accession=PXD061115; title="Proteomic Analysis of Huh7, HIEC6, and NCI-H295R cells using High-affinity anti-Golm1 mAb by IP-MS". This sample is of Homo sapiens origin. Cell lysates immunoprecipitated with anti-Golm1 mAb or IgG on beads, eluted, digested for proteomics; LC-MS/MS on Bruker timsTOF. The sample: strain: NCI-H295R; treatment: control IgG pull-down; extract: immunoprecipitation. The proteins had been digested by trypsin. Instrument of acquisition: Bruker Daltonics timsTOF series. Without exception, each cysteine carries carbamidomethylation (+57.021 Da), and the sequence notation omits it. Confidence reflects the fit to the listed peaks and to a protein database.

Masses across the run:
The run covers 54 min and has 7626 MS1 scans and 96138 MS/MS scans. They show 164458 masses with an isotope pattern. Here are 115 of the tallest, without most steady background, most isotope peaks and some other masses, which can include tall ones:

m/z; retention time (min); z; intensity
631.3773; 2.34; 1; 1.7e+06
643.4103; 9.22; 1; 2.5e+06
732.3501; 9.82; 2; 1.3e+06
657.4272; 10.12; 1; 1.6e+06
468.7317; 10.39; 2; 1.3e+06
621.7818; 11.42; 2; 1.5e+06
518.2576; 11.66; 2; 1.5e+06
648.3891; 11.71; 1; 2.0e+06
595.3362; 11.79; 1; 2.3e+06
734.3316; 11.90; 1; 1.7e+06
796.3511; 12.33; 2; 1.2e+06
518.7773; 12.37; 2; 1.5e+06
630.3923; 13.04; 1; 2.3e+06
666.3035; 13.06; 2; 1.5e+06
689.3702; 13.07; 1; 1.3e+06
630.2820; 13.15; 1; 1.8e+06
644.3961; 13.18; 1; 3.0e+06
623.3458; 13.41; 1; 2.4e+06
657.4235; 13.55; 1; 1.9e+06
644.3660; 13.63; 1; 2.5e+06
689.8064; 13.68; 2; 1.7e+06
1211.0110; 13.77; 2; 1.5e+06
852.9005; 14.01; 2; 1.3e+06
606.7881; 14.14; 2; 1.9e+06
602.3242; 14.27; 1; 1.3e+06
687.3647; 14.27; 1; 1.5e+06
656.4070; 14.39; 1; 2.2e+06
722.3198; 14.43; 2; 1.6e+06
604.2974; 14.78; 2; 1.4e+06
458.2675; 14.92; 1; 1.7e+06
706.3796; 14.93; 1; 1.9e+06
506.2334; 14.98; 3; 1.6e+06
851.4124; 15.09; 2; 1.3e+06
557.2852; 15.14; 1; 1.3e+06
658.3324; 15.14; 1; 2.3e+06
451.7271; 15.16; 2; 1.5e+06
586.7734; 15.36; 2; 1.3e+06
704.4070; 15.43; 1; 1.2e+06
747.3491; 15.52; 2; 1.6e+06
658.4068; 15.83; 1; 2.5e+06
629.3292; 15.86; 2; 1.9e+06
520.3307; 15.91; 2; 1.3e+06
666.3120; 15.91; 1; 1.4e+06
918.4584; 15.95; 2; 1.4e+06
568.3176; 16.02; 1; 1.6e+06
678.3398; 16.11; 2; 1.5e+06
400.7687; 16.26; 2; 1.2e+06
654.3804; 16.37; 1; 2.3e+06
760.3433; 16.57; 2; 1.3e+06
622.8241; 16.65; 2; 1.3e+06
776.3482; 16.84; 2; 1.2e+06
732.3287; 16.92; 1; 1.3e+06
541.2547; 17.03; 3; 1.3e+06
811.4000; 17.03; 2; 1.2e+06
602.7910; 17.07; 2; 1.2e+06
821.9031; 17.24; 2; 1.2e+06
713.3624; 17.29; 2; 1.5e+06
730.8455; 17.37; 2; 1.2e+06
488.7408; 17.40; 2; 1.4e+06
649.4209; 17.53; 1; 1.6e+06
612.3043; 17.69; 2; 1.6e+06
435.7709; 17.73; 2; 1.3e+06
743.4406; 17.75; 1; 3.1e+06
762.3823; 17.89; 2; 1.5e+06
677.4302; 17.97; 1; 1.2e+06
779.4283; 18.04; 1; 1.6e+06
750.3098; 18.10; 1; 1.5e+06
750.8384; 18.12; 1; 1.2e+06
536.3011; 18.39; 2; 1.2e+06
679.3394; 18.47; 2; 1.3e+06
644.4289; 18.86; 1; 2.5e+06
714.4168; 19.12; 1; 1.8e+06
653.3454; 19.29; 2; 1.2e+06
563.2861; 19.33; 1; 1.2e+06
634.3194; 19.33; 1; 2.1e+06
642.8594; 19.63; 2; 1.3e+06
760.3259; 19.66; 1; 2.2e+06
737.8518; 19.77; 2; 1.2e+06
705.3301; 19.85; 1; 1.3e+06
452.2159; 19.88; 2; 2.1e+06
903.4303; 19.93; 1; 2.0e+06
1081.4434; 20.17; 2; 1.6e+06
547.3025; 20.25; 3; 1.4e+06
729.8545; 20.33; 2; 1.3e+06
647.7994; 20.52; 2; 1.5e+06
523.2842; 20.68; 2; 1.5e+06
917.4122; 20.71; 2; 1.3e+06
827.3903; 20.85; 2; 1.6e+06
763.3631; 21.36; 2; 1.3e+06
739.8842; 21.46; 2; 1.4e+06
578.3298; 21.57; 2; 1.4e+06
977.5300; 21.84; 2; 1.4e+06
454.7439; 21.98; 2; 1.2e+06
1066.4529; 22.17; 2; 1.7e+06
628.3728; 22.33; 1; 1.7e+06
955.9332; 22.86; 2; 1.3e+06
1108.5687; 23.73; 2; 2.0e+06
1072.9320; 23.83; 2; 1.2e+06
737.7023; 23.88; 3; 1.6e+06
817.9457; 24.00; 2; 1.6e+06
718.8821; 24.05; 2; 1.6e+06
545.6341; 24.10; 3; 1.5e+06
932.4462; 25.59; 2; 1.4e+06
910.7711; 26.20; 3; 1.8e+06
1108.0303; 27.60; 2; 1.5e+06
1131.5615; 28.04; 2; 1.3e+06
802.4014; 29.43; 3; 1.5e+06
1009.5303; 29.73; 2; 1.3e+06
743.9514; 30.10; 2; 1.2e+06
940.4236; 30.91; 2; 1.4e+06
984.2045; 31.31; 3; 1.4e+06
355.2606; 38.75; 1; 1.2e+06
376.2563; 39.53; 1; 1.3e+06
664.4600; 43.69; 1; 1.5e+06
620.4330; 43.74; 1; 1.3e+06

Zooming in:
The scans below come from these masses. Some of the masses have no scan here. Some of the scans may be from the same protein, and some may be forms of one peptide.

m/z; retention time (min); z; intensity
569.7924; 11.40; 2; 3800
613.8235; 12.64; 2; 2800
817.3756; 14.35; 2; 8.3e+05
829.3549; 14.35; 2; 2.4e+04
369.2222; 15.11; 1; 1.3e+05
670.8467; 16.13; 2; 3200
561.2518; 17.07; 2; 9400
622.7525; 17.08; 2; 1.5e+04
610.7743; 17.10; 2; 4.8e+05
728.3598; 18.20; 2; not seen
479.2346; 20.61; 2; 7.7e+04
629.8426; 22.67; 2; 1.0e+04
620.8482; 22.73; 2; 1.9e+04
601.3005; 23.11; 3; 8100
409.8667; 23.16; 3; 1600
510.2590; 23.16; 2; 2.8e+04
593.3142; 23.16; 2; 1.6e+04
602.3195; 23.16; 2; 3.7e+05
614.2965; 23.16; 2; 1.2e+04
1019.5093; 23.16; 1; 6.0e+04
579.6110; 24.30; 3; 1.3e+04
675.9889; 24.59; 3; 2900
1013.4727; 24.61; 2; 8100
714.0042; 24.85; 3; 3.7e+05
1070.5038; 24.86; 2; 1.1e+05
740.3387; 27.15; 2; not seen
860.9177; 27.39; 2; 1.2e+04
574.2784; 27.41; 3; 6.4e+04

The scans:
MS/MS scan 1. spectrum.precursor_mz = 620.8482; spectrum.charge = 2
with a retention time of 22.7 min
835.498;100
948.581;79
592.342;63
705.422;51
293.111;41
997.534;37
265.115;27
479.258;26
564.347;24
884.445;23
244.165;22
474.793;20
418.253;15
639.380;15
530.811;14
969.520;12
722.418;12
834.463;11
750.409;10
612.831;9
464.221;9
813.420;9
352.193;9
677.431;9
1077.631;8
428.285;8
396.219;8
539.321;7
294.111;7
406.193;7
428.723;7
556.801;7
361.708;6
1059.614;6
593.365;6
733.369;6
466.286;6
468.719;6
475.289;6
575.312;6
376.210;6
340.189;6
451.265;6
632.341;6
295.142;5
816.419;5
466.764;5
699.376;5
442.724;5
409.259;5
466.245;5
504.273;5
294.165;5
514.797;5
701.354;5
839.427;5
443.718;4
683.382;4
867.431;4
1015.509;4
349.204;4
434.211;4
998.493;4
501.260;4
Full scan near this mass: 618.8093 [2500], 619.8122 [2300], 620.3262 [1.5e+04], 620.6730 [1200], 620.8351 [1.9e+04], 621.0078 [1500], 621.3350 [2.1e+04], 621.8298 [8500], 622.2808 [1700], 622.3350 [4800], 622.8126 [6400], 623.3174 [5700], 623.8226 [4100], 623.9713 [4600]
Identified fragments: 835.498 -> y8, 948.581 -> y9, 293.111 -> b2, 997.534 -> b9, 265.115 -> a2, 884.445 -> b8, 244.165 -> y2, 474.793 -> y9++, 418.253 -> y8++, 639.380 -> y6, 530.811 -> y10-NH3++, 722.418 -> y7, 813.420 -> b7, 1077.631 -> y10, 428.285 -> y4, 396.219 -> int PNAI, 539.321 -> y10++, 406.193 -> b3, 361.708 -> y7++, 1059.614 -> y10-H2O, 466.286 -> y9-NH3++, 699.376 -> b6, 867.431 -> b8-NH3
Candidate peptides:
* YEILT[-18.0106]PNAIPK (fairly confident)

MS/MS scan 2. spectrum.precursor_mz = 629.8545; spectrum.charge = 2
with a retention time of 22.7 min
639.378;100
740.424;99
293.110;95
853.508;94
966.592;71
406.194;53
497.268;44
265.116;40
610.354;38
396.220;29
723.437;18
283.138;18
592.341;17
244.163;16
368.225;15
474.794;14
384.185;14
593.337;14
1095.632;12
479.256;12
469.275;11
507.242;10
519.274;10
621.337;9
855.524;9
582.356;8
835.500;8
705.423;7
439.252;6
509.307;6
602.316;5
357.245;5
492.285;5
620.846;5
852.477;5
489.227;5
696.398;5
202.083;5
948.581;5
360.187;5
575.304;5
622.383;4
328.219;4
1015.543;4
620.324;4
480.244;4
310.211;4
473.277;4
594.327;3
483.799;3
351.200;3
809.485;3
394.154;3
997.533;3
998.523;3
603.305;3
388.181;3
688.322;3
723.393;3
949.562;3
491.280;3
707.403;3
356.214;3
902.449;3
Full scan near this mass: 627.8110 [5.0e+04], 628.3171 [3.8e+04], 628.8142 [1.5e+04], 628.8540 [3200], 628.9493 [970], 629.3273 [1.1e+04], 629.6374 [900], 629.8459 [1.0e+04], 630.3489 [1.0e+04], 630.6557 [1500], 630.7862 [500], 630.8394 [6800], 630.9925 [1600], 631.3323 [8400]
Compared with scan 1, the neutral mass is about 18.01 Da heavier. The peaks in common include that scan's b2, b3, y2 and y6. Shifted by that mass: that scan's b8 to 902.449, b9 to 1015.543, y7 to 740.424, y8 to 853.508, y9 to 966.592.
Identified fragments: 639.378 -> y6, 740.424 -> y7, 293.110 -> b2, 853.508 -> y8, 966.592 -> y9, 406.194 -> b3, 265.116 -> a2, 396.220 -> int PNAI, 283.138 -> int PNA, 244.163 -> y2, 474.794 -> y9-H2O++, 384.185 -> int TPNA, 1095.632 -> y10, 519.274 -> b4, 621.337 -> prec-NH3++, 835.500 -> y8-H2O, 602.316 -> b5-H2O, 357.245 -> y3, 620.846 -> prec-H2O++, 948.581 -> y9-H2O, 328.219 -> int ILT, 1015.543 -> b9, 620.324 -> b5, 310.211 -> int ILT-H2O, 483.799 -> y9++, 997.533 -> b9-H2O, 388.181 -> b3-H2O, 723.393 -> y7-NH3, 949.562 -> y9-NH3, 491.280 -> a4, 356.214 -> int EIL, 902.449 -> b8
Candidate peptides:
* YEILTPNAIPK (confident)

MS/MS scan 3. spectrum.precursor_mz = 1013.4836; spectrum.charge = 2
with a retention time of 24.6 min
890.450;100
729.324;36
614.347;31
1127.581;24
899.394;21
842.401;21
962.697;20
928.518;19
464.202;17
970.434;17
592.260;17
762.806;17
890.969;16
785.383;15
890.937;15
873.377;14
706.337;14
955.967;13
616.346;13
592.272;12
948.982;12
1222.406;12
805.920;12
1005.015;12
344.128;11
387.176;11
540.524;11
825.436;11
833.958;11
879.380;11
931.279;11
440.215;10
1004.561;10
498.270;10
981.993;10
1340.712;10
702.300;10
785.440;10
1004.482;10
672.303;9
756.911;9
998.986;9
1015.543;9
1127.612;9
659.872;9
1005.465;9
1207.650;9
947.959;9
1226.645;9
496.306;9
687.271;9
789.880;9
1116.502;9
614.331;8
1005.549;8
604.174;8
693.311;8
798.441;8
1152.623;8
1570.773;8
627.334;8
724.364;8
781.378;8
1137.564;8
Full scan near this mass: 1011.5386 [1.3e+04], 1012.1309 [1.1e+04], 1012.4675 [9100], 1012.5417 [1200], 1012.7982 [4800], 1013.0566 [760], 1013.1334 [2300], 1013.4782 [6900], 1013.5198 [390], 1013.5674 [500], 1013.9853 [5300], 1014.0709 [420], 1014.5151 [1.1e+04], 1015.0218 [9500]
Identified fragments: 890.450 -> y16++, 729.324 -> y6, 1127.581 -> y10, 899.394 -> b8, 842.401 -> y7, 464.202 -> y4, 970.434 -> b9, 785.383 -> y14++, 592.272 -> y5, 344.128 -> b3, 440.215 -> int DPLN, 1340.712 -> y12, 1004.482 -> prec-H2O++, 947.959 -> y17++, 1226.645 -> y11
Candidate peptides:
* MDPLNDNVATLLHQSSDR (confident)

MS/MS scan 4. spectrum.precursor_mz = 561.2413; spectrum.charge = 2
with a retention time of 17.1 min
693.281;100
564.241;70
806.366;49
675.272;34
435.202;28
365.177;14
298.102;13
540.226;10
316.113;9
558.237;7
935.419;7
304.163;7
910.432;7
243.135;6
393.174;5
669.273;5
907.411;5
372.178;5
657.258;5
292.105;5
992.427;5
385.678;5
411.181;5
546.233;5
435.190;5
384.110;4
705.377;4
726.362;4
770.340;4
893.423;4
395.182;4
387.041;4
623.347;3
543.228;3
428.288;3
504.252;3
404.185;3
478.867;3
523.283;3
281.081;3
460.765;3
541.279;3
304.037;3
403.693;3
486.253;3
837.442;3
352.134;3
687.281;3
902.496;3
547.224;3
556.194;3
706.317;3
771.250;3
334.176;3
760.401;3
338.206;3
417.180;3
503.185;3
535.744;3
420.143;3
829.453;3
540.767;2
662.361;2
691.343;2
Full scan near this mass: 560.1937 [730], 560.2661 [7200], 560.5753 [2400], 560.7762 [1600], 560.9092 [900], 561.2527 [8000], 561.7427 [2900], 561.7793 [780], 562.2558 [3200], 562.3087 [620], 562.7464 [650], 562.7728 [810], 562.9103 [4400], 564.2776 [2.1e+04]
Identified fragments: 693.281 -> y5, 564.241 -> y4, 806.366 -> y6, 675.272 -> y5-H2O, 435.202 -> y3, 298.102 -> b3-H2O, 540.226 -> b5-H2O, 316.113 -> b3, 558.237 -> b5, 935.419 -> y7, 304.163 -> y2, 243.135 -> int EL, 669.273 -> b6-H2O, 372.178 -> int ELE, 992.427 -> y8, 411.181 -> b4-H2O, 546.233 -> y4-H2O, 395.182 -> y6-NH3++, 403.693 -> y6++, 687.281 -> b6, 547.224 -> y4-NH3
Candidate peptides:
* EGELEEMER (confident)

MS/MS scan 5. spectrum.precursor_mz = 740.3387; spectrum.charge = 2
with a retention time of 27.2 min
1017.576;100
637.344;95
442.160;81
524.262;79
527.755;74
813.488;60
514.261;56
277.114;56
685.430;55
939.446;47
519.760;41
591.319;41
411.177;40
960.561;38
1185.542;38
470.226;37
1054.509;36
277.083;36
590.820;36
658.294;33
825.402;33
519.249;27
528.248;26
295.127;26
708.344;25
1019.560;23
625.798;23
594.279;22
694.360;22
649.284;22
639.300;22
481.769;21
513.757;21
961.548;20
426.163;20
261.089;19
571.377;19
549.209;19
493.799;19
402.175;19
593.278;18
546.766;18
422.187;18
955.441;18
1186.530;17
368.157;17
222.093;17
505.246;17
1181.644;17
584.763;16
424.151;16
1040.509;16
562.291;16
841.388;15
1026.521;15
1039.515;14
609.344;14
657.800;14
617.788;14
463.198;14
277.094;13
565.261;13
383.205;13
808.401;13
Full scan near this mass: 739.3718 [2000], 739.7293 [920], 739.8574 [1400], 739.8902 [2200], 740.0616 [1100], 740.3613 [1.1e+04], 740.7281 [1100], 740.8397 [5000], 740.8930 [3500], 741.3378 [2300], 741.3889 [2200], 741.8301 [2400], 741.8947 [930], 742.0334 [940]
Identified fragments: 637.344 -> b5, 442.160 -> y3, 524.262 -> b4, 277.114 -> y2-H2O, 939.446 -> b8, 519.760 -> b9++, 411.177 -> b3, 1185.542 -> b10, 470.226 -> b8++, 825.402 -> b7, 295.127 -> y2, 694.360 -> b6, 649.284 -> b11-NH3++, 402.175 -> int GMNV, 593.278 -> b10++, 584.763 -> b10-NH3++, 424.151 -> y3-H2O, 609.344 -> a5, 657.800 -> b11++
Candidate peptides:
* LCHLLGMNVM[+15.9949]EF (leaning)
* LCHLLGM[+15.9949]NVMEF (doubtful)
These differ only in where the modification sits.

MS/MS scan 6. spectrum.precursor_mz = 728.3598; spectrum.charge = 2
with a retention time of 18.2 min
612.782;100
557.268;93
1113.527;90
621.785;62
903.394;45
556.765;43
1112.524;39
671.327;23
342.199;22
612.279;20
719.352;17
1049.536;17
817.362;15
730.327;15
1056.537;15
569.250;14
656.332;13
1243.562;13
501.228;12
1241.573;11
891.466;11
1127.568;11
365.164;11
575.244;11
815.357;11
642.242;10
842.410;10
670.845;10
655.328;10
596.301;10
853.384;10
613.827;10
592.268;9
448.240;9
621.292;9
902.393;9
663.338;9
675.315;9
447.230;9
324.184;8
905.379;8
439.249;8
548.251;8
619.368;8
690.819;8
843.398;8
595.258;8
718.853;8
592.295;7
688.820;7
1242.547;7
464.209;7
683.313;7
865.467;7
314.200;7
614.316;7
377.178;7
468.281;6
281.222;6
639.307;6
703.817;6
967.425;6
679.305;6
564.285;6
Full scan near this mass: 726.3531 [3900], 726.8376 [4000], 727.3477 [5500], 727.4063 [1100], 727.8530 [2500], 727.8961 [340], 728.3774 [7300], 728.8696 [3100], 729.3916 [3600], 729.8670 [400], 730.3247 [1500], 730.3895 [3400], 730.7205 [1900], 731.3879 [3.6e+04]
Against scan 3, this peptide measures about 570.25 Da lighter. The peaks in common include that scan's y4, y5, y7 and y10.
Identified fragments: 719.352 -> prec-H2O++, 1056.537 -> y9, 501.228 -> b5, 1127.568 -> y10, 365.164 -> y6++, 575.244 -> y5-NH3, 842.410 -> y7, 670.845 -> y12++, 596.301 -> b6-H2O, 613.827 -> y11++, 592.268 -> y5, 464.209 -> y4, 614.316 -> b6, 377.178 -> y3, 564.285 -> y10++
Candidate peptides:
* DNVATLLHQSSDR (fairly confident)

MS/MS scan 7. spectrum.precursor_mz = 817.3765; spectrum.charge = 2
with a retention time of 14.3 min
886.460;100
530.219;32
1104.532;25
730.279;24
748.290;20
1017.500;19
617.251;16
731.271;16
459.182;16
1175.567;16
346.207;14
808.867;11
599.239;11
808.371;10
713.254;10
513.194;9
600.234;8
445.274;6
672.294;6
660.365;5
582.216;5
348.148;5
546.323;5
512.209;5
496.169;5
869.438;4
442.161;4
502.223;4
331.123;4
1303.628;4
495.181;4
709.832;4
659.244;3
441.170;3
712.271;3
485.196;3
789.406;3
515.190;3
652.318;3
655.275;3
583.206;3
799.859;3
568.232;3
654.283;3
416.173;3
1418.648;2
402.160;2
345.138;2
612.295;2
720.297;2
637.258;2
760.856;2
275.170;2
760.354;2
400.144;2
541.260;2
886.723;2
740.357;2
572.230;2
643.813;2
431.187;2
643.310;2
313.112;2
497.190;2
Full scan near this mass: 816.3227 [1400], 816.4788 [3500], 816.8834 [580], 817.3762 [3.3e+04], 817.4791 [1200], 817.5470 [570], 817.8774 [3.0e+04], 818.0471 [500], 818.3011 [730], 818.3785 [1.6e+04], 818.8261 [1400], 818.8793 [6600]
Identified fragments: 886.460 -> y8, 530.219 -> b5, 1104.532 -> y10, 730.279 -> b7-H2O, 748.290 -> b7, 1017.500 -> y9, 617.251 -> b6, 459.182 -> b4, 1175.567 -> y11, 346.207 -> y3, 808.867 -> prec-NH3++, 599.239 -> b6-H2O, 808.371 -> prec-H2O++, 513.194 -> b5-NH3, 445.274 -> y4, 660.365 -> y6, 546.323 -> y5, 512.209 -> b5-H2O, 869.438 -> y8-NH3, 502.223 -> a5, 331.123 -> b3, 1303.628 -> y12, 709.832 -> y13++, 441.170 -> b4-H2O, 789.406 -> y7, 652.318 -> y12++, 416.173 -> int TDQA, 1418.648 -> y13, 402.160 -> int DQAS, 345.138 -> int TDQ, 612.295 -> int PENTVA, 720.297 -> a7, 760.856 -> y14++ isotope, 275.170 -> y2, 760.354 -> y14++, 541.260 -> int PENTV, 643.813 -> y12-H2O++ isotope, 431.187 -> a4, 643.310 -> y12-H2O++, 313.112 -> b3-H2O
Candidate peptides:
* NTDQASMPENTVAQK (confident)

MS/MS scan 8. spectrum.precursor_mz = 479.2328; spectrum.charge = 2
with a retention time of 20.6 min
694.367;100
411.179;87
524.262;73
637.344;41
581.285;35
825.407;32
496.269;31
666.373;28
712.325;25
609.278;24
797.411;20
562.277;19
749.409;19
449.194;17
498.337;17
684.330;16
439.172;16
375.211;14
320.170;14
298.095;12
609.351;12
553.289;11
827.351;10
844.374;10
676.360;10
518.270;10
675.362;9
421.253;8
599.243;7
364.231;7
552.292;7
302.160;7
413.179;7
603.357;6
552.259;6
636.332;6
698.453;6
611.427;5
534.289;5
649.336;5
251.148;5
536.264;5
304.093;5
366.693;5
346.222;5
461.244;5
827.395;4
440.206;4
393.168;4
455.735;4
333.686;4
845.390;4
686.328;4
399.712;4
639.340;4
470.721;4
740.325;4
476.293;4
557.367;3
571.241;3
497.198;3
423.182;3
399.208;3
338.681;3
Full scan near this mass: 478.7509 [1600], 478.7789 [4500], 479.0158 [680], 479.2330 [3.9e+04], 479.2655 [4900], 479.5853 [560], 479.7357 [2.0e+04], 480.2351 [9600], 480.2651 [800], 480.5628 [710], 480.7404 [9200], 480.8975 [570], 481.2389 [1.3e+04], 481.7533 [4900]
Identified fragments: 694.367 -> b6, 411.179 -> b3, 524.262 -> b4, 637.344 -> b5, 825.407 -> b7, 496.269 -> a4, 666.373 -> a6, 797.411 -> a7, 298.095 -> int CH, 609.351 -> a5, 827.351 -> y7-NH3, 844.374 -> y7, 676.360 -> b6-H2O, 421.253 -> int HLLG, 364.231 -> int HLL, 251.148 -> int HL, 304.093 -> y3-NH3, 393.168 -> b3-H2O, 470.721 -> prec-NH3++, 338.681 -> b6-H2O++
Candidate peptides:
* LCHLLGMN (confident)

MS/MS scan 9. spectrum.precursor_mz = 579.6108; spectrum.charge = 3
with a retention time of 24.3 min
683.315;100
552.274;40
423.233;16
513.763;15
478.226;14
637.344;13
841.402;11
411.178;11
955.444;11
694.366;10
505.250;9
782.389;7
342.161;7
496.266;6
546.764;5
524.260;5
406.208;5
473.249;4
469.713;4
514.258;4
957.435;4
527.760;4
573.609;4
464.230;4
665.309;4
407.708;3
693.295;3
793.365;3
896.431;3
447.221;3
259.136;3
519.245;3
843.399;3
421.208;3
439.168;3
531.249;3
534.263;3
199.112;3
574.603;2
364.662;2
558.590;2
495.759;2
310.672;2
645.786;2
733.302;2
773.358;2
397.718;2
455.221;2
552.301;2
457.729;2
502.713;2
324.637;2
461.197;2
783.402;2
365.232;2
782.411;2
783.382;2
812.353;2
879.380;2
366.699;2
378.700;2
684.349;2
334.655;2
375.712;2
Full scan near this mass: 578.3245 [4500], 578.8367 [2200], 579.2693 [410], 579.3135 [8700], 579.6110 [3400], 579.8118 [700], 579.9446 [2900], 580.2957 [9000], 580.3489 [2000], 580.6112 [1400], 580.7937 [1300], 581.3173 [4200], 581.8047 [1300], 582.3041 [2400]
Compared with scan 8, this peptide measures about 779.36 Da heavier. Recurring here: scan 8's b3, b4, b5 and b6.
Identified fragments: 683.315 -> y5, 552.274 -> y4, 423.233 -> y3, 478.226 -> b8++, 637.344 -> b5, 841.402 -> b7, 411.178 -> b3, 955.444 -> b8, 694.366 -> b6, 782.389 -> y6, 342.161 -> y5++, 496.266 -> a4, 524.260 -> b4, 406.208 -> y3-NH3, 469.713 -> b8-NH3++, 527.760 -> b9++, 573.609 -> prec-H2O+++, 665.309 -> y5-H2O, 896.431 -> y7, 259.136 -> y2-NH3, 519.245 -> b9-NH3++, 421.208 -> b7++, 534.263 -> y4-H2O
Candidate peptides:
* LCHLLGM[+15.9949]NVMEFTR (confident)

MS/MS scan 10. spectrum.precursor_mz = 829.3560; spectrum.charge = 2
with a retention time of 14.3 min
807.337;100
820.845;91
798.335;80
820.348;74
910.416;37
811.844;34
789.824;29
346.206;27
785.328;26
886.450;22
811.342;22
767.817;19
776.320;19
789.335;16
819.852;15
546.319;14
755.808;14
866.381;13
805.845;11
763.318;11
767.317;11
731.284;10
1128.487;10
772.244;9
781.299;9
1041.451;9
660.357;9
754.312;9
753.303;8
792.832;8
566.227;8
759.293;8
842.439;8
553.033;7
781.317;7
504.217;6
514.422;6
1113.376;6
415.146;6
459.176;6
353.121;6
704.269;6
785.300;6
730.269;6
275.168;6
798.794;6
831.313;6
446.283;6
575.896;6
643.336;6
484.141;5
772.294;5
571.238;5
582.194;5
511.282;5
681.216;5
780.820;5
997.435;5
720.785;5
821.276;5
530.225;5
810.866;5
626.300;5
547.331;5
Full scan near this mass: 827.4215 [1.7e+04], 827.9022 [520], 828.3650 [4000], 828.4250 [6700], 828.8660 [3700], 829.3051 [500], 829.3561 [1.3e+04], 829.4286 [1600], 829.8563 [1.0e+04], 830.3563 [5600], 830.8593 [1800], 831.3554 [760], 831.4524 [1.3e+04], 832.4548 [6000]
Compared with scan 7, this peptide measures about 23.96 Da heavier. Recurring here: scan 7's b4, b5, y2, y3, y5 and y6. Moved by the same mass: scan 7's y8 to 910.416, y9 to 1041.451, y10 to 1128.487.
Identified fragments: 820.845 -> prec-NH3++, 820.348 -> prec-H2O++, 910.416 -> y8, 346.206 -> y3, 546.319 -> y5, 763.318 -> y14-H2O++, 1128.487 -> y10, 1041.451 -> y9, 660.357 -> y6, 459.176 -> b4, 730.269 -> b7-H2O, 275.168 -> y2, 643.336 -> y6-NH3, 530.225 -> b5
Candidate peptides:
* NTDQASMPENTVAQK with an aluminium ion in place of three protons (+23.958 Da) (unlocalised) (fairly confident)

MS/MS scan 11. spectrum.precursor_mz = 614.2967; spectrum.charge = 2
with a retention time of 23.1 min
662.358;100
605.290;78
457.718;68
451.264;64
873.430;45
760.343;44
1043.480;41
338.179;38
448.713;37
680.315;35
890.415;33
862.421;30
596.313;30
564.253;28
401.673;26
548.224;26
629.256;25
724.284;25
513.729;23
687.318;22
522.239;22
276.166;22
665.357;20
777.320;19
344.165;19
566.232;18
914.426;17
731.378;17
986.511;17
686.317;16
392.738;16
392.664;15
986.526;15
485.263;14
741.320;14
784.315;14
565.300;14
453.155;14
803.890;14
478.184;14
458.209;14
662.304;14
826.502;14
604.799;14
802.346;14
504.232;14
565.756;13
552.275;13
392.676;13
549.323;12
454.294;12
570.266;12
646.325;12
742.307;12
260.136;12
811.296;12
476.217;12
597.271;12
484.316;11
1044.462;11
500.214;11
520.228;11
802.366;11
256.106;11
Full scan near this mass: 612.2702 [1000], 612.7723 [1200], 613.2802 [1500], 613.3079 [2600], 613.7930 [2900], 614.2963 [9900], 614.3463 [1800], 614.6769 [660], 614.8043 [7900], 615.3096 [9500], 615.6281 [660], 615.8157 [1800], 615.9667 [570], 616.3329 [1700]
Identified fragments: 662.358 -> y5, 605.290 -> prec-H2O++, 457.718 -> y7++, 451.264 -> y3, 1043.480 -> y8, 338.179 -> y2, 448.713 -> y7-H2O++, 890.415 -> b8, 862.421 -> a8, 548.224 -> b5-H2O, 513.729 -> y8-NH3++, 522.239 -> y8++, 777.320 -> b7, 566.232 -> b5, 914.426 -> y7, 392.664 -> y6-NH3++, 784.315 -> y6-NH3, 565.300 -> y4, 570.266 -> y9-NH3++
Candidate peptides:
* ALELDPNLYR with an aluminium ion in place of three protons (+23.958 Da) (unlocalised) (fairly confident)

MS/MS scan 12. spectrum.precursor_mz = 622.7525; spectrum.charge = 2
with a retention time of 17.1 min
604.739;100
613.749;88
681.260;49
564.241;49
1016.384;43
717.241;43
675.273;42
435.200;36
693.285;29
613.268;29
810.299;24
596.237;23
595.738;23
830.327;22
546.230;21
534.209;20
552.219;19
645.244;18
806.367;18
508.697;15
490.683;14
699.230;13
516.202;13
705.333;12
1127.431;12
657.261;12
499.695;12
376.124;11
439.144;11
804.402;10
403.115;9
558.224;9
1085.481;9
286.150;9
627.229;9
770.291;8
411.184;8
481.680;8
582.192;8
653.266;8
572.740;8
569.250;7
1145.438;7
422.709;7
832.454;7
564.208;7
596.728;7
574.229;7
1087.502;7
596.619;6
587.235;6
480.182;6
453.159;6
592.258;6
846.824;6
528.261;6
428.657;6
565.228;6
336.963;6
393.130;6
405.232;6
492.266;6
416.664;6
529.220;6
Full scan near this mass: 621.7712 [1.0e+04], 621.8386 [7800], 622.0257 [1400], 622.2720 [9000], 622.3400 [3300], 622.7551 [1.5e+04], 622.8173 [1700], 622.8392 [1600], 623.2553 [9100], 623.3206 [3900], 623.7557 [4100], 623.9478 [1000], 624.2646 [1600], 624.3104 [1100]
Relative to scan 4, this peptide measures about 123.02 Da heavier. Shared peaks include scan 4's y3, y4, y5 and y6. Moved by the same mass: that scan's b3 to 439.144 (b4 here), b5 to 681.260 (b6 here), b6 to 810.299 (b7 here).
Identified fragments: 613.749 -> prec-H2O++, 681.260 -> b6, 564.241 -> y4, 1016.384 -> y8, 675.273 -> y5-H2O, 435.200 -> y3, 693.285 -> y5, 810.299 -> b7, 546.230 -> y4-H2O, 534.209 -> b5-H2O, 552.219 -> b5, 806.367 -> y6, 508.697 -> y8++, 1127.431 -> y9-H2O, 499.695 -> y8-H2O++, 439.144 -> b4, 286.150 -> y2-H2O, 653.266 -> a6, 1145.438 -> y9, 564.208 -> y9-H2O++, 480.182 -> y7++
Candidate peptides:
* VEGELEEMER and an aluminium ion in place of three protons (+23.958 Da), position not fixed by the fragments (fairly confident)

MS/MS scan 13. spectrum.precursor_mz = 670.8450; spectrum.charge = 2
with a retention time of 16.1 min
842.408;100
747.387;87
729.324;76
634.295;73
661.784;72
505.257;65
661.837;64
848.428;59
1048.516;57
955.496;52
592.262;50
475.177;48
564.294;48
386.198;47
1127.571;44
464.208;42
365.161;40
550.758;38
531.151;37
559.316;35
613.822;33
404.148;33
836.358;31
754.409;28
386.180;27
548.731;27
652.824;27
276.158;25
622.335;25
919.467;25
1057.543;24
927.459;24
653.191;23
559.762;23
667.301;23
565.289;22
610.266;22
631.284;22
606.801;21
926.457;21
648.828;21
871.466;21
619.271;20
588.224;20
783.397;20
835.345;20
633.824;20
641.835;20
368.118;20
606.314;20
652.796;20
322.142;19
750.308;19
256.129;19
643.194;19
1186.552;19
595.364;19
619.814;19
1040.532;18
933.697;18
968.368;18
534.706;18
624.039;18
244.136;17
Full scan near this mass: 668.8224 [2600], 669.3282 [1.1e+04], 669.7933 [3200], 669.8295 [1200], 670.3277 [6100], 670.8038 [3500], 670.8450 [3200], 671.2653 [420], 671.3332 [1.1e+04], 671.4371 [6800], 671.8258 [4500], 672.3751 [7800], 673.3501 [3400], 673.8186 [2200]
Compared with scan 6, this peptide measures about 115.03 Da lighter. Shared peaks include that scan's y4, y5, y6++, y7, y10, y10++ and y11++. Moved by the same mass: scan 6's b5 to 386.198 (b4 here).
Identified fragments: 842.408 -> y7, 729.324 -> y6, 661.837 -> prec-H2O++, 955.496 -> y8, 592.262 -> y5, 564.294 -> y10++, 386.198 -> b4, 1127.571 -> y10, 464.208 -> y4, 365.161 -> y6++, 613.822 -> y11++
Candidate peptides:
* NVATLLHQSSDR (confident)

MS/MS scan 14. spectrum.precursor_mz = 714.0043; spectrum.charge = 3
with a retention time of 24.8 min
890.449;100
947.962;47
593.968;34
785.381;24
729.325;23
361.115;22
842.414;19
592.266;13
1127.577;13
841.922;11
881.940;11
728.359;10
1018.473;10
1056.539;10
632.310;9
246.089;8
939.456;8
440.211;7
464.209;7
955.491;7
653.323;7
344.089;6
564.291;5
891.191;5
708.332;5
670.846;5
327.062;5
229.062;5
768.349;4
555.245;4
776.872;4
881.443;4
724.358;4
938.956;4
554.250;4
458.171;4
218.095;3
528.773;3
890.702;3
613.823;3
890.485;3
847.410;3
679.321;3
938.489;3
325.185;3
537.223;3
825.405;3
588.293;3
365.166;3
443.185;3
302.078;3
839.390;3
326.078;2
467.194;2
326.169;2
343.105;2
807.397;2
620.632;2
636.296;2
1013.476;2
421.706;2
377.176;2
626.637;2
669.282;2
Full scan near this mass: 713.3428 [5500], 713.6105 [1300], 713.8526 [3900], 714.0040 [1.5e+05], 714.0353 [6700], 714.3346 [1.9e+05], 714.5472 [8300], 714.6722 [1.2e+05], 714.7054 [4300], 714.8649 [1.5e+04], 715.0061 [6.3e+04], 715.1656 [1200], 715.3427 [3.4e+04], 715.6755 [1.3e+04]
Compared with scan 3, the neutral mass is about 114.04 Da heavier. The peaks in common include scan 3's y4, y5, y6, y7, y10, y14++, y16++ and y17++. Moved by the same mass: scan 3's b3 to 458.171 (b4 here).
Identified fragments: 890.449 -> y16++, 947.962 -> y17++, 593.968 -> y16+++, 785.381 -> y14++, 729.325 -> y6, 361.115 -> b3, 842.414 -> y7, 592.266 -> y5, 1127.577 -> y10, 841.922 -> y15++, 881.940 -> y16-NH3++, 728.359 -> y13++, 1056.539 -> y9, 632.310 -> y17+++, 246.089 -> b2, 939.456 -> y17-NH3++, 440.211 -> int DPLN, 464.209 -> y4, 955.491 -> y8, 653.323 -> int PLNDNV, 344.089 -> b3-NH3, 564.291 -> y10++, 708.332 -> prec-NH3+++, 670.846 -> y12++, 229.062 -> b2-NH3, 776.872 -> y14-NH3++, 881.443 -> y16-H2O++, 938.956 -> y17-H2O++, 554.250 -> int PLNDN, 458.171 -> b4, 218.095 -> a2, 528.773 -> y9++, 613.823 -> y11++, 325.185 -> int PLN, 365.166 -> y6++, 443.185 -> int NDNV, 326.169 -> int DPL, 343.105 -> b3-H2O, 1013.476 -> y18++, 421.706 -> y7++, 377.176 -> y3
Candidate peptides:
* NMDPLNDNVATLLHQSSDR (confident)

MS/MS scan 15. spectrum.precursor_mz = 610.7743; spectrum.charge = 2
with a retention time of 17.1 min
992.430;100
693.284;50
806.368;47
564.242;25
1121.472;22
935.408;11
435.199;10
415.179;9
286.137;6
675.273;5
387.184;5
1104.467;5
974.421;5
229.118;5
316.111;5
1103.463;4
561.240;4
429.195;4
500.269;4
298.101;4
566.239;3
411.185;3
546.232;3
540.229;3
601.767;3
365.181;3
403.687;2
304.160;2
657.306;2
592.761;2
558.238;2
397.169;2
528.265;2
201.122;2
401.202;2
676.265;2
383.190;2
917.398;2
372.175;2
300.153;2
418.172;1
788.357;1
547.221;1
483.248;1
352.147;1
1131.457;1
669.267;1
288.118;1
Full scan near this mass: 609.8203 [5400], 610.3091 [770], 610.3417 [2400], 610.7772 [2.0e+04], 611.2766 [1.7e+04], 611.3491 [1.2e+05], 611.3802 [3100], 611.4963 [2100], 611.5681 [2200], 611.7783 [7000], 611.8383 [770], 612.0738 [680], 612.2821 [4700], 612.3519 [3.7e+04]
Against scan 12, the neutral mass is about 23.96 Da lighter. Recurring here: scan 12's y3, y4, y5 and y6. Shifted by that mass: that scan's b4 to 415.179, b5 to 528.265, b6 to 657.306, y8 to 992.430, y9 to 1121.472.
Identified fragments: 992.430 -> y8, 693.284 -> y5, 806.368 -> y6, 564.242 -> y4, 1121.472 -> y9, 935.408 -> y7, 435.199 -> y3, 415.179 -> b4, 286.137 -> b3, 675.273 -> y5-H2O, 387.184 -> a4, 1104.467 -> y9-H2O isotope, 974.421 -> y8-H2O, 229.118 -> b2, 316.111 -> int EGE, 1103.463 -> y9-H2O, 561.240 -> y9++, 429.195 -> int EGEL, 500.269 -> a5, 298.101 -> int EGE-H2O, 546.232 -> y4-H2O, 601.767 -> prec-H2O++, 403.687 -> y6++, 304.160 -> y2, 657.306 -> b6, 397.169 -> b4-H2O, 528.265 -> b5, 201.122 -> a2, 372.175 -> int ELE, 300.153 -> int GEL, 418.172 -> y3-NH3, 788.357 -> y6-H2O
Candidate peptides:
* VEGELEEMER (confident)

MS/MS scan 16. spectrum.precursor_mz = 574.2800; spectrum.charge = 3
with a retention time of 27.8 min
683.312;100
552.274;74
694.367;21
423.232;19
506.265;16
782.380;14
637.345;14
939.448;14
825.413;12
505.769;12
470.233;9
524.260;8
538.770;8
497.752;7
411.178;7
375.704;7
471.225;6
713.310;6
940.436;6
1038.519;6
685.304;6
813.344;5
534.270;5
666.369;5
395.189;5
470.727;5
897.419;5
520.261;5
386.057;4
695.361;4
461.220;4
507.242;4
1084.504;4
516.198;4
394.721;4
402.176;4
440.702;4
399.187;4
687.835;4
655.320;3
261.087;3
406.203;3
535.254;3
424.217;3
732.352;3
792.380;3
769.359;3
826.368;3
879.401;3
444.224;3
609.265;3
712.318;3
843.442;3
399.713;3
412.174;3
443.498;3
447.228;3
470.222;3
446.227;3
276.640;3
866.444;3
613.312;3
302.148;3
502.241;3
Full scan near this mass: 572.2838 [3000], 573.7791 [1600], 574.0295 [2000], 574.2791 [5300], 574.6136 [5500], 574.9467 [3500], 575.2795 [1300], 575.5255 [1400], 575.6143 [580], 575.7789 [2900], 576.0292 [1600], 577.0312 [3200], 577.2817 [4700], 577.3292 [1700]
Relative to scan 9, this peptide measures about 15.99 Da lighter. Shared peaks include scan 9's b3, b4, b5, b6, y3, y4, y5 and y6. Moved by the same mass, divided by the ion's charge: that scan's b7 to 825.413, b8 to 939.448, b8++ to 470.233.
Identified fragments: 683.312 -> y5, 552.274 -> y4, 694.367 -> b6, 423.232 -> y3, 782.380 -> y6, 637.345 -> b5, 939.448 -> b8, 825.413 -> b7, 470.233 -> b8++, 524.260 -> b4, 411.178 -> b3, 1038.519 -> b9, 534.270 -> y4-H2O, 666.369 -> a6, 461.220 -> b8-H2O++, 402.176 -> int GMNV, 261.087 -> int ME, 406.203 -> y3-NH3, 535.254 -> y4-NH3, 879.401 -> y7-NH3, 276.640 -> y4++
Candidate peptides:
* LCHLLGMNVMEFTR (confident)

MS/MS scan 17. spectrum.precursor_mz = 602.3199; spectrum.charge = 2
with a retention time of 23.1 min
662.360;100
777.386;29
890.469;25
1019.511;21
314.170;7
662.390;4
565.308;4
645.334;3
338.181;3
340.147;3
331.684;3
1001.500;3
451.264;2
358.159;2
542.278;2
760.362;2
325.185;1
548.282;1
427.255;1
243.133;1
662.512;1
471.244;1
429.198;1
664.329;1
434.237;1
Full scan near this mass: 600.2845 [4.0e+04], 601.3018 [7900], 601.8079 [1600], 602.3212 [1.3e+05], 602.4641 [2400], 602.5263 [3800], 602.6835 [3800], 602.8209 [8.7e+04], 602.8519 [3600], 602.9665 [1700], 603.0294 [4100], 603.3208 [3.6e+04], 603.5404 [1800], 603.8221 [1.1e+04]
Relative to scan 11, the neutral mass is about 23.95 Da lighter. The peaks in common include scan 11's y2, y3, y4 and y5. Shifted by that mass: that scan's b5 to 542.278, y7 to 890.469, y8 to 1019.511.
Identified fragments: 662.360 -> y5, 777.386 -> y6, 890.469 -> y7, 1019.511 -> y8, 314.170 -> b3, 565.308 -> y4, 645.334 -> y5-NH3, 338.181 -> y2, 340.147 -> int ELD-H2O, 331.684 -> y5++, 1001.500 -> y8-H2O, 451.264 -> y3, 358.159 -> int ELD, 542.278 -> b5, 760.362 -> y6-NH3, 325.185 -> int PNL, 548.282 -> y4-NH3, 427.255 -> b4, 243.133 -> int LE, 471.244 -> int LELD, 434.237 -> y3-NH3
Candidate peptides:
* ALELDPNLYR (confident)

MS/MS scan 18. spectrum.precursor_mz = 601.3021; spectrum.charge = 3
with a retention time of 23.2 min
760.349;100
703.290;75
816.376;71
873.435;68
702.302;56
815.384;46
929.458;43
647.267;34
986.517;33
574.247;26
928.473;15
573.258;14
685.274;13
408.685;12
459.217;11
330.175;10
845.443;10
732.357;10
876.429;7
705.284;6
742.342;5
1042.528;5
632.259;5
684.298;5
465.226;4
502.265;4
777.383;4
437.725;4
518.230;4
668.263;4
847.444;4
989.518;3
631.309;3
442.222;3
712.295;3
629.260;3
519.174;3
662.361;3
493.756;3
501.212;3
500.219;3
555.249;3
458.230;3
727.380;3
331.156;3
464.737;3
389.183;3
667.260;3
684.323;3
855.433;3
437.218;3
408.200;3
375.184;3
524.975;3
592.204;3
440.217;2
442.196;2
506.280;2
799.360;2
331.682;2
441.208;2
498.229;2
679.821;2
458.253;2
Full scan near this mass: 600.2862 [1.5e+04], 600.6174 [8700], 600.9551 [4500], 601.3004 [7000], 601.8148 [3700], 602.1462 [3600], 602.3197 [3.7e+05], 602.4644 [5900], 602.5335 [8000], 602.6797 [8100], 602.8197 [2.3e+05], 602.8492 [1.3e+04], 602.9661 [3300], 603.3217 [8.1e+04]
Identified fragments: 760.349 -> b6, 703.290 -> y6, 816.376 -> y7, 873.435 -> b7, 929.458 -> y8, 647.267 -> b5, 986.517 -> b8, 574.247 -> y5, 685.274 -> y6-H2O, 408.685 -> y7++, 459.217 -> y4, 845.443 -> a7, 732.357 -> a6, 742.342 -> b6-H2O, 1042.528 -> y9, 465.226 -> y8++, 518.230 -> b4, 629.260 -> b5-H2O, 519.174 -> int MEEE, 493.756 -> b8++, 500.219 -> b4-H2O, 727.380 -> b12-H2O++, 331.156 -> y3, 389.183 -> b3, 855.433 -> b7-H2O, 437.218 -> b7++, 442.196 -> y4-NH3, 799.360 -> y7-NH3, 441.208 -> y4-H2O
Candidate peptides:
* KMEEEILLLEDQN[-17.0265]SK (tentative)
* KMEEEILLLEDQ[-17.0265]NSK (doubtful)
These differ only in where the modification sits.

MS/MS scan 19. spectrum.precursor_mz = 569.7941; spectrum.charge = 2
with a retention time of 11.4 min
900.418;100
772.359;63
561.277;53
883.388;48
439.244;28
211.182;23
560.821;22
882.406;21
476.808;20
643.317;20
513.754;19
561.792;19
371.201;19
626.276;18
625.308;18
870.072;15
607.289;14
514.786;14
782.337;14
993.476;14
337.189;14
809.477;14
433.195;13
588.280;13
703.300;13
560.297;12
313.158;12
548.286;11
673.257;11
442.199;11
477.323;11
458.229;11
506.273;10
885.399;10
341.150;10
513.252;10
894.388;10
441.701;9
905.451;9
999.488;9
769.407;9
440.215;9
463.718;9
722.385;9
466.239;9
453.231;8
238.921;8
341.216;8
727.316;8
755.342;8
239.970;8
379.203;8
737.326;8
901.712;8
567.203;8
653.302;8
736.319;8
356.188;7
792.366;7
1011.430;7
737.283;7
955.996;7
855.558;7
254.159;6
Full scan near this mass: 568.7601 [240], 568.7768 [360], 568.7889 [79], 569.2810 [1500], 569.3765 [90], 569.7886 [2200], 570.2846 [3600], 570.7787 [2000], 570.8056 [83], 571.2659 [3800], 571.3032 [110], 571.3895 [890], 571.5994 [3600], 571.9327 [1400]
Identified fragments: 900.418 -> y8, 772.359 -> y7, 561.277 -> prec-NH3++, 883.388 -> y8-NH3, 211.182 -> a2, 882.406 -> y8-H2O, 643.317 -> y6, 371.201 -> y3, 625.308 -> y6-H2O, 313.158 -> y6-H2O++, 442.199 -> y8-NH3++, 458.229 -> y4, 441.701 -> y8-H2O++, 905.451 -> b8, 999.488 -> y9, 453.231 -> b8++, 755.342 -> y7-NH3
Candidate peptides:
* [+26.0157]-LVQEQGSHSK (fairly confident)

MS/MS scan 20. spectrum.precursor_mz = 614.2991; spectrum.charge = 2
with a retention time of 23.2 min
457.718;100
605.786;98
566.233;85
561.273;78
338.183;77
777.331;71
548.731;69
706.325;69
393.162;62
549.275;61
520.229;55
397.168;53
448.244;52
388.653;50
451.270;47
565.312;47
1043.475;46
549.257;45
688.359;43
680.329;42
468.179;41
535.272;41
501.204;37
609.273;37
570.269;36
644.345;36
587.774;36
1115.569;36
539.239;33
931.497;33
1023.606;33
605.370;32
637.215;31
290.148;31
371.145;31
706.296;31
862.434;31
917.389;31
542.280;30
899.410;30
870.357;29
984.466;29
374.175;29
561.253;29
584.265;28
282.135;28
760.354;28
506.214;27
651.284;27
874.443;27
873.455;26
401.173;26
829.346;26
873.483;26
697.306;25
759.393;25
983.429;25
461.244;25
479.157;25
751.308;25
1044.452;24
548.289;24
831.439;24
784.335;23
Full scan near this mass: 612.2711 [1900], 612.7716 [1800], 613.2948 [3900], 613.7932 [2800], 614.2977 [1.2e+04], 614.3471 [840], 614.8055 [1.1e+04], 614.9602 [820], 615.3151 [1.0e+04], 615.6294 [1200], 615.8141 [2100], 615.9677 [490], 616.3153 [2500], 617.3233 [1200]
Identified fragments: none
Candidate peptides: none found

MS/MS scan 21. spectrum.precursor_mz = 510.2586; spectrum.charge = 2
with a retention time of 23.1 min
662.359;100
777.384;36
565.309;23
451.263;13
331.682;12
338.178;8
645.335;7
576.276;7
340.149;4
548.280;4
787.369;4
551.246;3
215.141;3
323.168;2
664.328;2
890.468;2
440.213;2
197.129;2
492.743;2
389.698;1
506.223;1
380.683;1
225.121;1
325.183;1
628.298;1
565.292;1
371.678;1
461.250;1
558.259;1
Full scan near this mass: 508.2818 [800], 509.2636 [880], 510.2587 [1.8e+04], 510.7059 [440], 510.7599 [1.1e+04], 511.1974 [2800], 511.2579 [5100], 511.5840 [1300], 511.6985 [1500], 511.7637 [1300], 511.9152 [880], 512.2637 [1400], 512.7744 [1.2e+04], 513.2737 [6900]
Compared with scan 17, this peptide measures about 184.12 Da lighter. The two peak together, so the shorter may have broken off the longer in the ion source. Shared peaks include that scan's y2, y3, y4, y5, y5++, y6 and y7.
Identified fragments: 662.359 -> y5, 777.384 -> y6, 565.309 -> y4, 451.263 -> y3, 331.682 -> y5++, 338.178 -> y2, 645.335 -> y5-NH3, 340.149 -> b3-H2O, 548.280 -> y4-NH3, 551.246 -> b5-H2O, 215.141 -> a2, 323.168 -> y5-NH3++, 664.328 -> b6-H2O, 890.468 -> y7, 440.213 -> int LDPN, 380.683 -> y6-NH3++, 225.121 -> b2-H2O, 325.183 -> int PNL
Candidate peptides:
* ELDPNLYR (confident)

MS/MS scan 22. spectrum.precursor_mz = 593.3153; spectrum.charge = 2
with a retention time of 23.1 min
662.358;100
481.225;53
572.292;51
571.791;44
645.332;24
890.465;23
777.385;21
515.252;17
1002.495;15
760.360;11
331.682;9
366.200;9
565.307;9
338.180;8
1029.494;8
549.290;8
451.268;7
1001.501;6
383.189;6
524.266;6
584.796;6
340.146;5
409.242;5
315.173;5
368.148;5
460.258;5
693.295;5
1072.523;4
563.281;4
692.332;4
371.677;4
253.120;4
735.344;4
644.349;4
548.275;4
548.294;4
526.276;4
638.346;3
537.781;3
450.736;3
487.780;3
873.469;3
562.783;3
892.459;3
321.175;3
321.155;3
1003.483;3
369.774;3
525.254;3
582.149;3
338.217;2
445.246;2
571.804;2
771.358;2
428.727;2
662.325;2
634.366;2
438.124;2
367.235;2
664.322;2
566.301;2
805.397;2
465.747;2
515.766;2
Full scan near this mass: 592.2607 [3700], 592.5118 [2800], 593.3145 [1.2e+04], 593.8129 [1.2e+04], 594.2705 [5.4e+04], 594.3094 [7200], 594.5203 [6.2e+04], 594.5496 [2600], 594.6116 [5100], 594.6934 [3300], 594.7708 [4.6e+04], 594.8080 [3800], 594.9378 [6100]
Compared with scan 17, the neutral mass is about 18.01 Da lighter. Shared peaks include that scan's y2, y3, y4, y5, y5++, y6 and y7. Moved by the same mass: that scan's b4 to 409.242, b5 to 524.266, y8 to 1001.501.
Identified fragments: 662.358 -> y5, 645.332 -> y5-NH3, 890.465 -> y7, 777.385 -> y6, 760.360 -> y6-NH3, 331.682 -> y5++, 565.307 -> y4, 338.180 -> y2, 451.268 -> y3, 1001.501 -> y8, 524.266 -> b5, 584.796 -> prec-NH3++, 340.146 -> int E[-18.0106]LD, 409.242 -> b4, 548.275 -> y4-NH3, 321.155 -> y2-NH3
Candidate peptides:
* ALE[-18.0106]LDPNLYR (fairly confident)

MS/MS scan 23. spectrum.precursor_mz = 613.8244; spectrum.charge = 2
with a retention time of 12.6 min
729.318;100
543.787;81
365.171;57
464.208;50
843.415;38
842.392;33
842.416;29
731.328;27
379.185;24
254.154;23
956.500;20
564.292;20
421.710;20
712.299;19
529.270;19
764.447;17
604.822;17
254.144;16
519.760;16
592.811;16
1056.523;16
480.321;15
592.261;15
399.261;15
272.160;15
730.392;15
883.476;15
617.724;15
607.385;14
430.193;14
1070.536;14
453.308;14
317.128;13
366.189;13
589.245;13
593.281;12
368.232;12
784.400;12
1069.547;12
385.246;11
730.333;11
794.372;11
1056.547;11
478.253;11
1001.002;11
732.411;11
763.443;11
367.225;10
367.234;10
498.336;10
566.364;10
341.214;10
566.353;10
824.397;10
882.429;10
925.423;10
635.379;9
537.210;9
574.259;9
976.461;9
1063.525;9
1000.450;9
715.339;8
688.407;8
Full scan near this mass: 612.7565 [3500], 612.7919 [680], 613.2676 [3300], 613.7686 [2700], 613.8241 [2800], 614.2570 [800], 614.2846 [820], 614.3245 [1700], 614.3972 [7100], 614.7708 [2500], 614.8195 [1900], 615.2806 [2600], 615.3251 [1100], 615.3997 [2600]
Compared with scan 13, this peptide measures about 114.04 Da lighter. Shared peaks include that scan's y4, y5, y6, y7 and y10++. Shifted by that mass: that scan's b4 to 272.160 (b3 here).
Identified fragments: 729.318 -> y6, 365.171 -> y6++, 464.208 -> y4, 842.416 -> y7, 254.154 -> b3-H2O, 564.292 -> y10++, 421.710 -> y7++, 712.299 -> y6-NH3, 604.822 -> prec-H2O++, 519.760 -> y9-H2O++, 480.321 -> b5-H2O, 592.261 -> y5, 399.261 -> int ATLL, 272.160 -> b3, 385.246 -> b4, 1056.547 -> y9, 478.253 -> y8++, 763.443 -> b7, 367.234 -> b4-H2O, 498.336 -> b5, 824.397 -> y7-H2O, 635.379 -> b6, 574.259 -> y5-H2O
Candidate peptides:
* VATLLHQSSDR (confident)

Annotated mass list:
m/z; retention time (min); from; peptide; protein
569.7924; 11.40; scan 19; [+26.0157]-LVQEQGSHSK; MYH10
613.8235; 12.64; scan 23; VATLLHQSSDR; MYH10
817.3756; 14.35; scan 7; NTDQASMPENTVAQK; MYH10
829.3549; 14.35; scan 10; NTDQASMPENTVAQK with an aluminium ion in place of three protons (+23.958 Da); the site is not settled; MYH10
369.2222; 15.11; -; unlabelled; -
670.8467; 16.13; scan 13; NVATLLHQSSDR; MYH10
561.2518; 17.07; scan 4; EGELEEMER; MYH10
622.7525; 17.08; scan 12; VEGELEEMER with an aluminium ion in place of three protons (+23.958 Da) (unlocalised); MYH10
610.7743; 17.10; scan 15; VEGELEEMER; MYH10
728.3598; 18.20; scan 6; DNVATLLHQSSDR; MYH10
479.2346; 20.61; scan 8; LCHLLGMN; MYH10
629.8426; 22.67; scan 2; YEILTPNAIPK; MYH10 (or a close relative)
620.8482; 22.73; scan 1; YEILT[-18.0106]PNAIPK; MYH10 (or a close relative)
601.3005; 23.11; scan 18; KMEEEILLLEDQN[-17.0265]SK (only a guess); MYH10, if the peptide is right
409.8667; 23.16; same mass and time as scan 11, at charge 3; ALELDPNLYR and an aluminium ion in place of three protons (+23.958 Da), position not fixed by the fragments; MYH10 (or a close relative)
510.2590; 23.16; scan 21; ELDPNLYR; MYH10 (or a close relative)
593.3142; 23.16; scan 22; ALE[-18.0106]LDPNLYR; MYH10 (or a close relative)
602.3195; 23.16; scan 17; ALELDPNLYR; MYH10 (or a close relative)
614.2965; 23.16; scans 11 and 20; ALELDPNLYR plus an aluminium ion in place of three protons (+23.958 Da), site not determined; MYH10 (or a close relative)
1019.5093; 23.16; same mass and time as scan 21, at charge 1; ELDPNLYR; MYH10 (or a close relative)
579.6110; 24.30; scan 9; LCHLLGM[+15.9949]NVMEFTR; MYH10
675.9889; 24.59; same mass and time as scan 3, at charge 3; MDPLNDNVATLLHQSSDR; MYH10
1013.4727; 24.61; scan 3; MDPLNDNVATLLHQSSDR; MYH10
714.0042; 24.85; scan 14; NMDPLNDNVATLLHQSSDR; MYH10
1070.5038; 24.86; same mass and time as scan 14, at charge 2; NMDPLNDNVATLLHQSSDR; MYH10
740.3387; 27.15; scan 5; LCHLLGMNVM[+15.9949]EF (site uncertain); MYH10
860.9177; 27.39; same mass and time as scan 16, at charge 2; LCHLLGMNVMEFTR; MYH10
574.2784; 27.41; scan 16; LCHLLGMNVMEFTR; MYH10

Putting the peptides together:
- Scans 1, 2, 3, 4, 5, 6, 7, 8, 9, 10, 11, 12, 13, 14, 15, 16, 17, 19, 21, 22 and 23: 15 peptides of Myosin-10 (MYH10, P35580). These scans cover residues 366-394, 553-562, 595-613, 728-738, 753-762 and 871-880 of its 1976 residues. 3 of the peptides could also come from a close relative. Scan 18 may belong here too.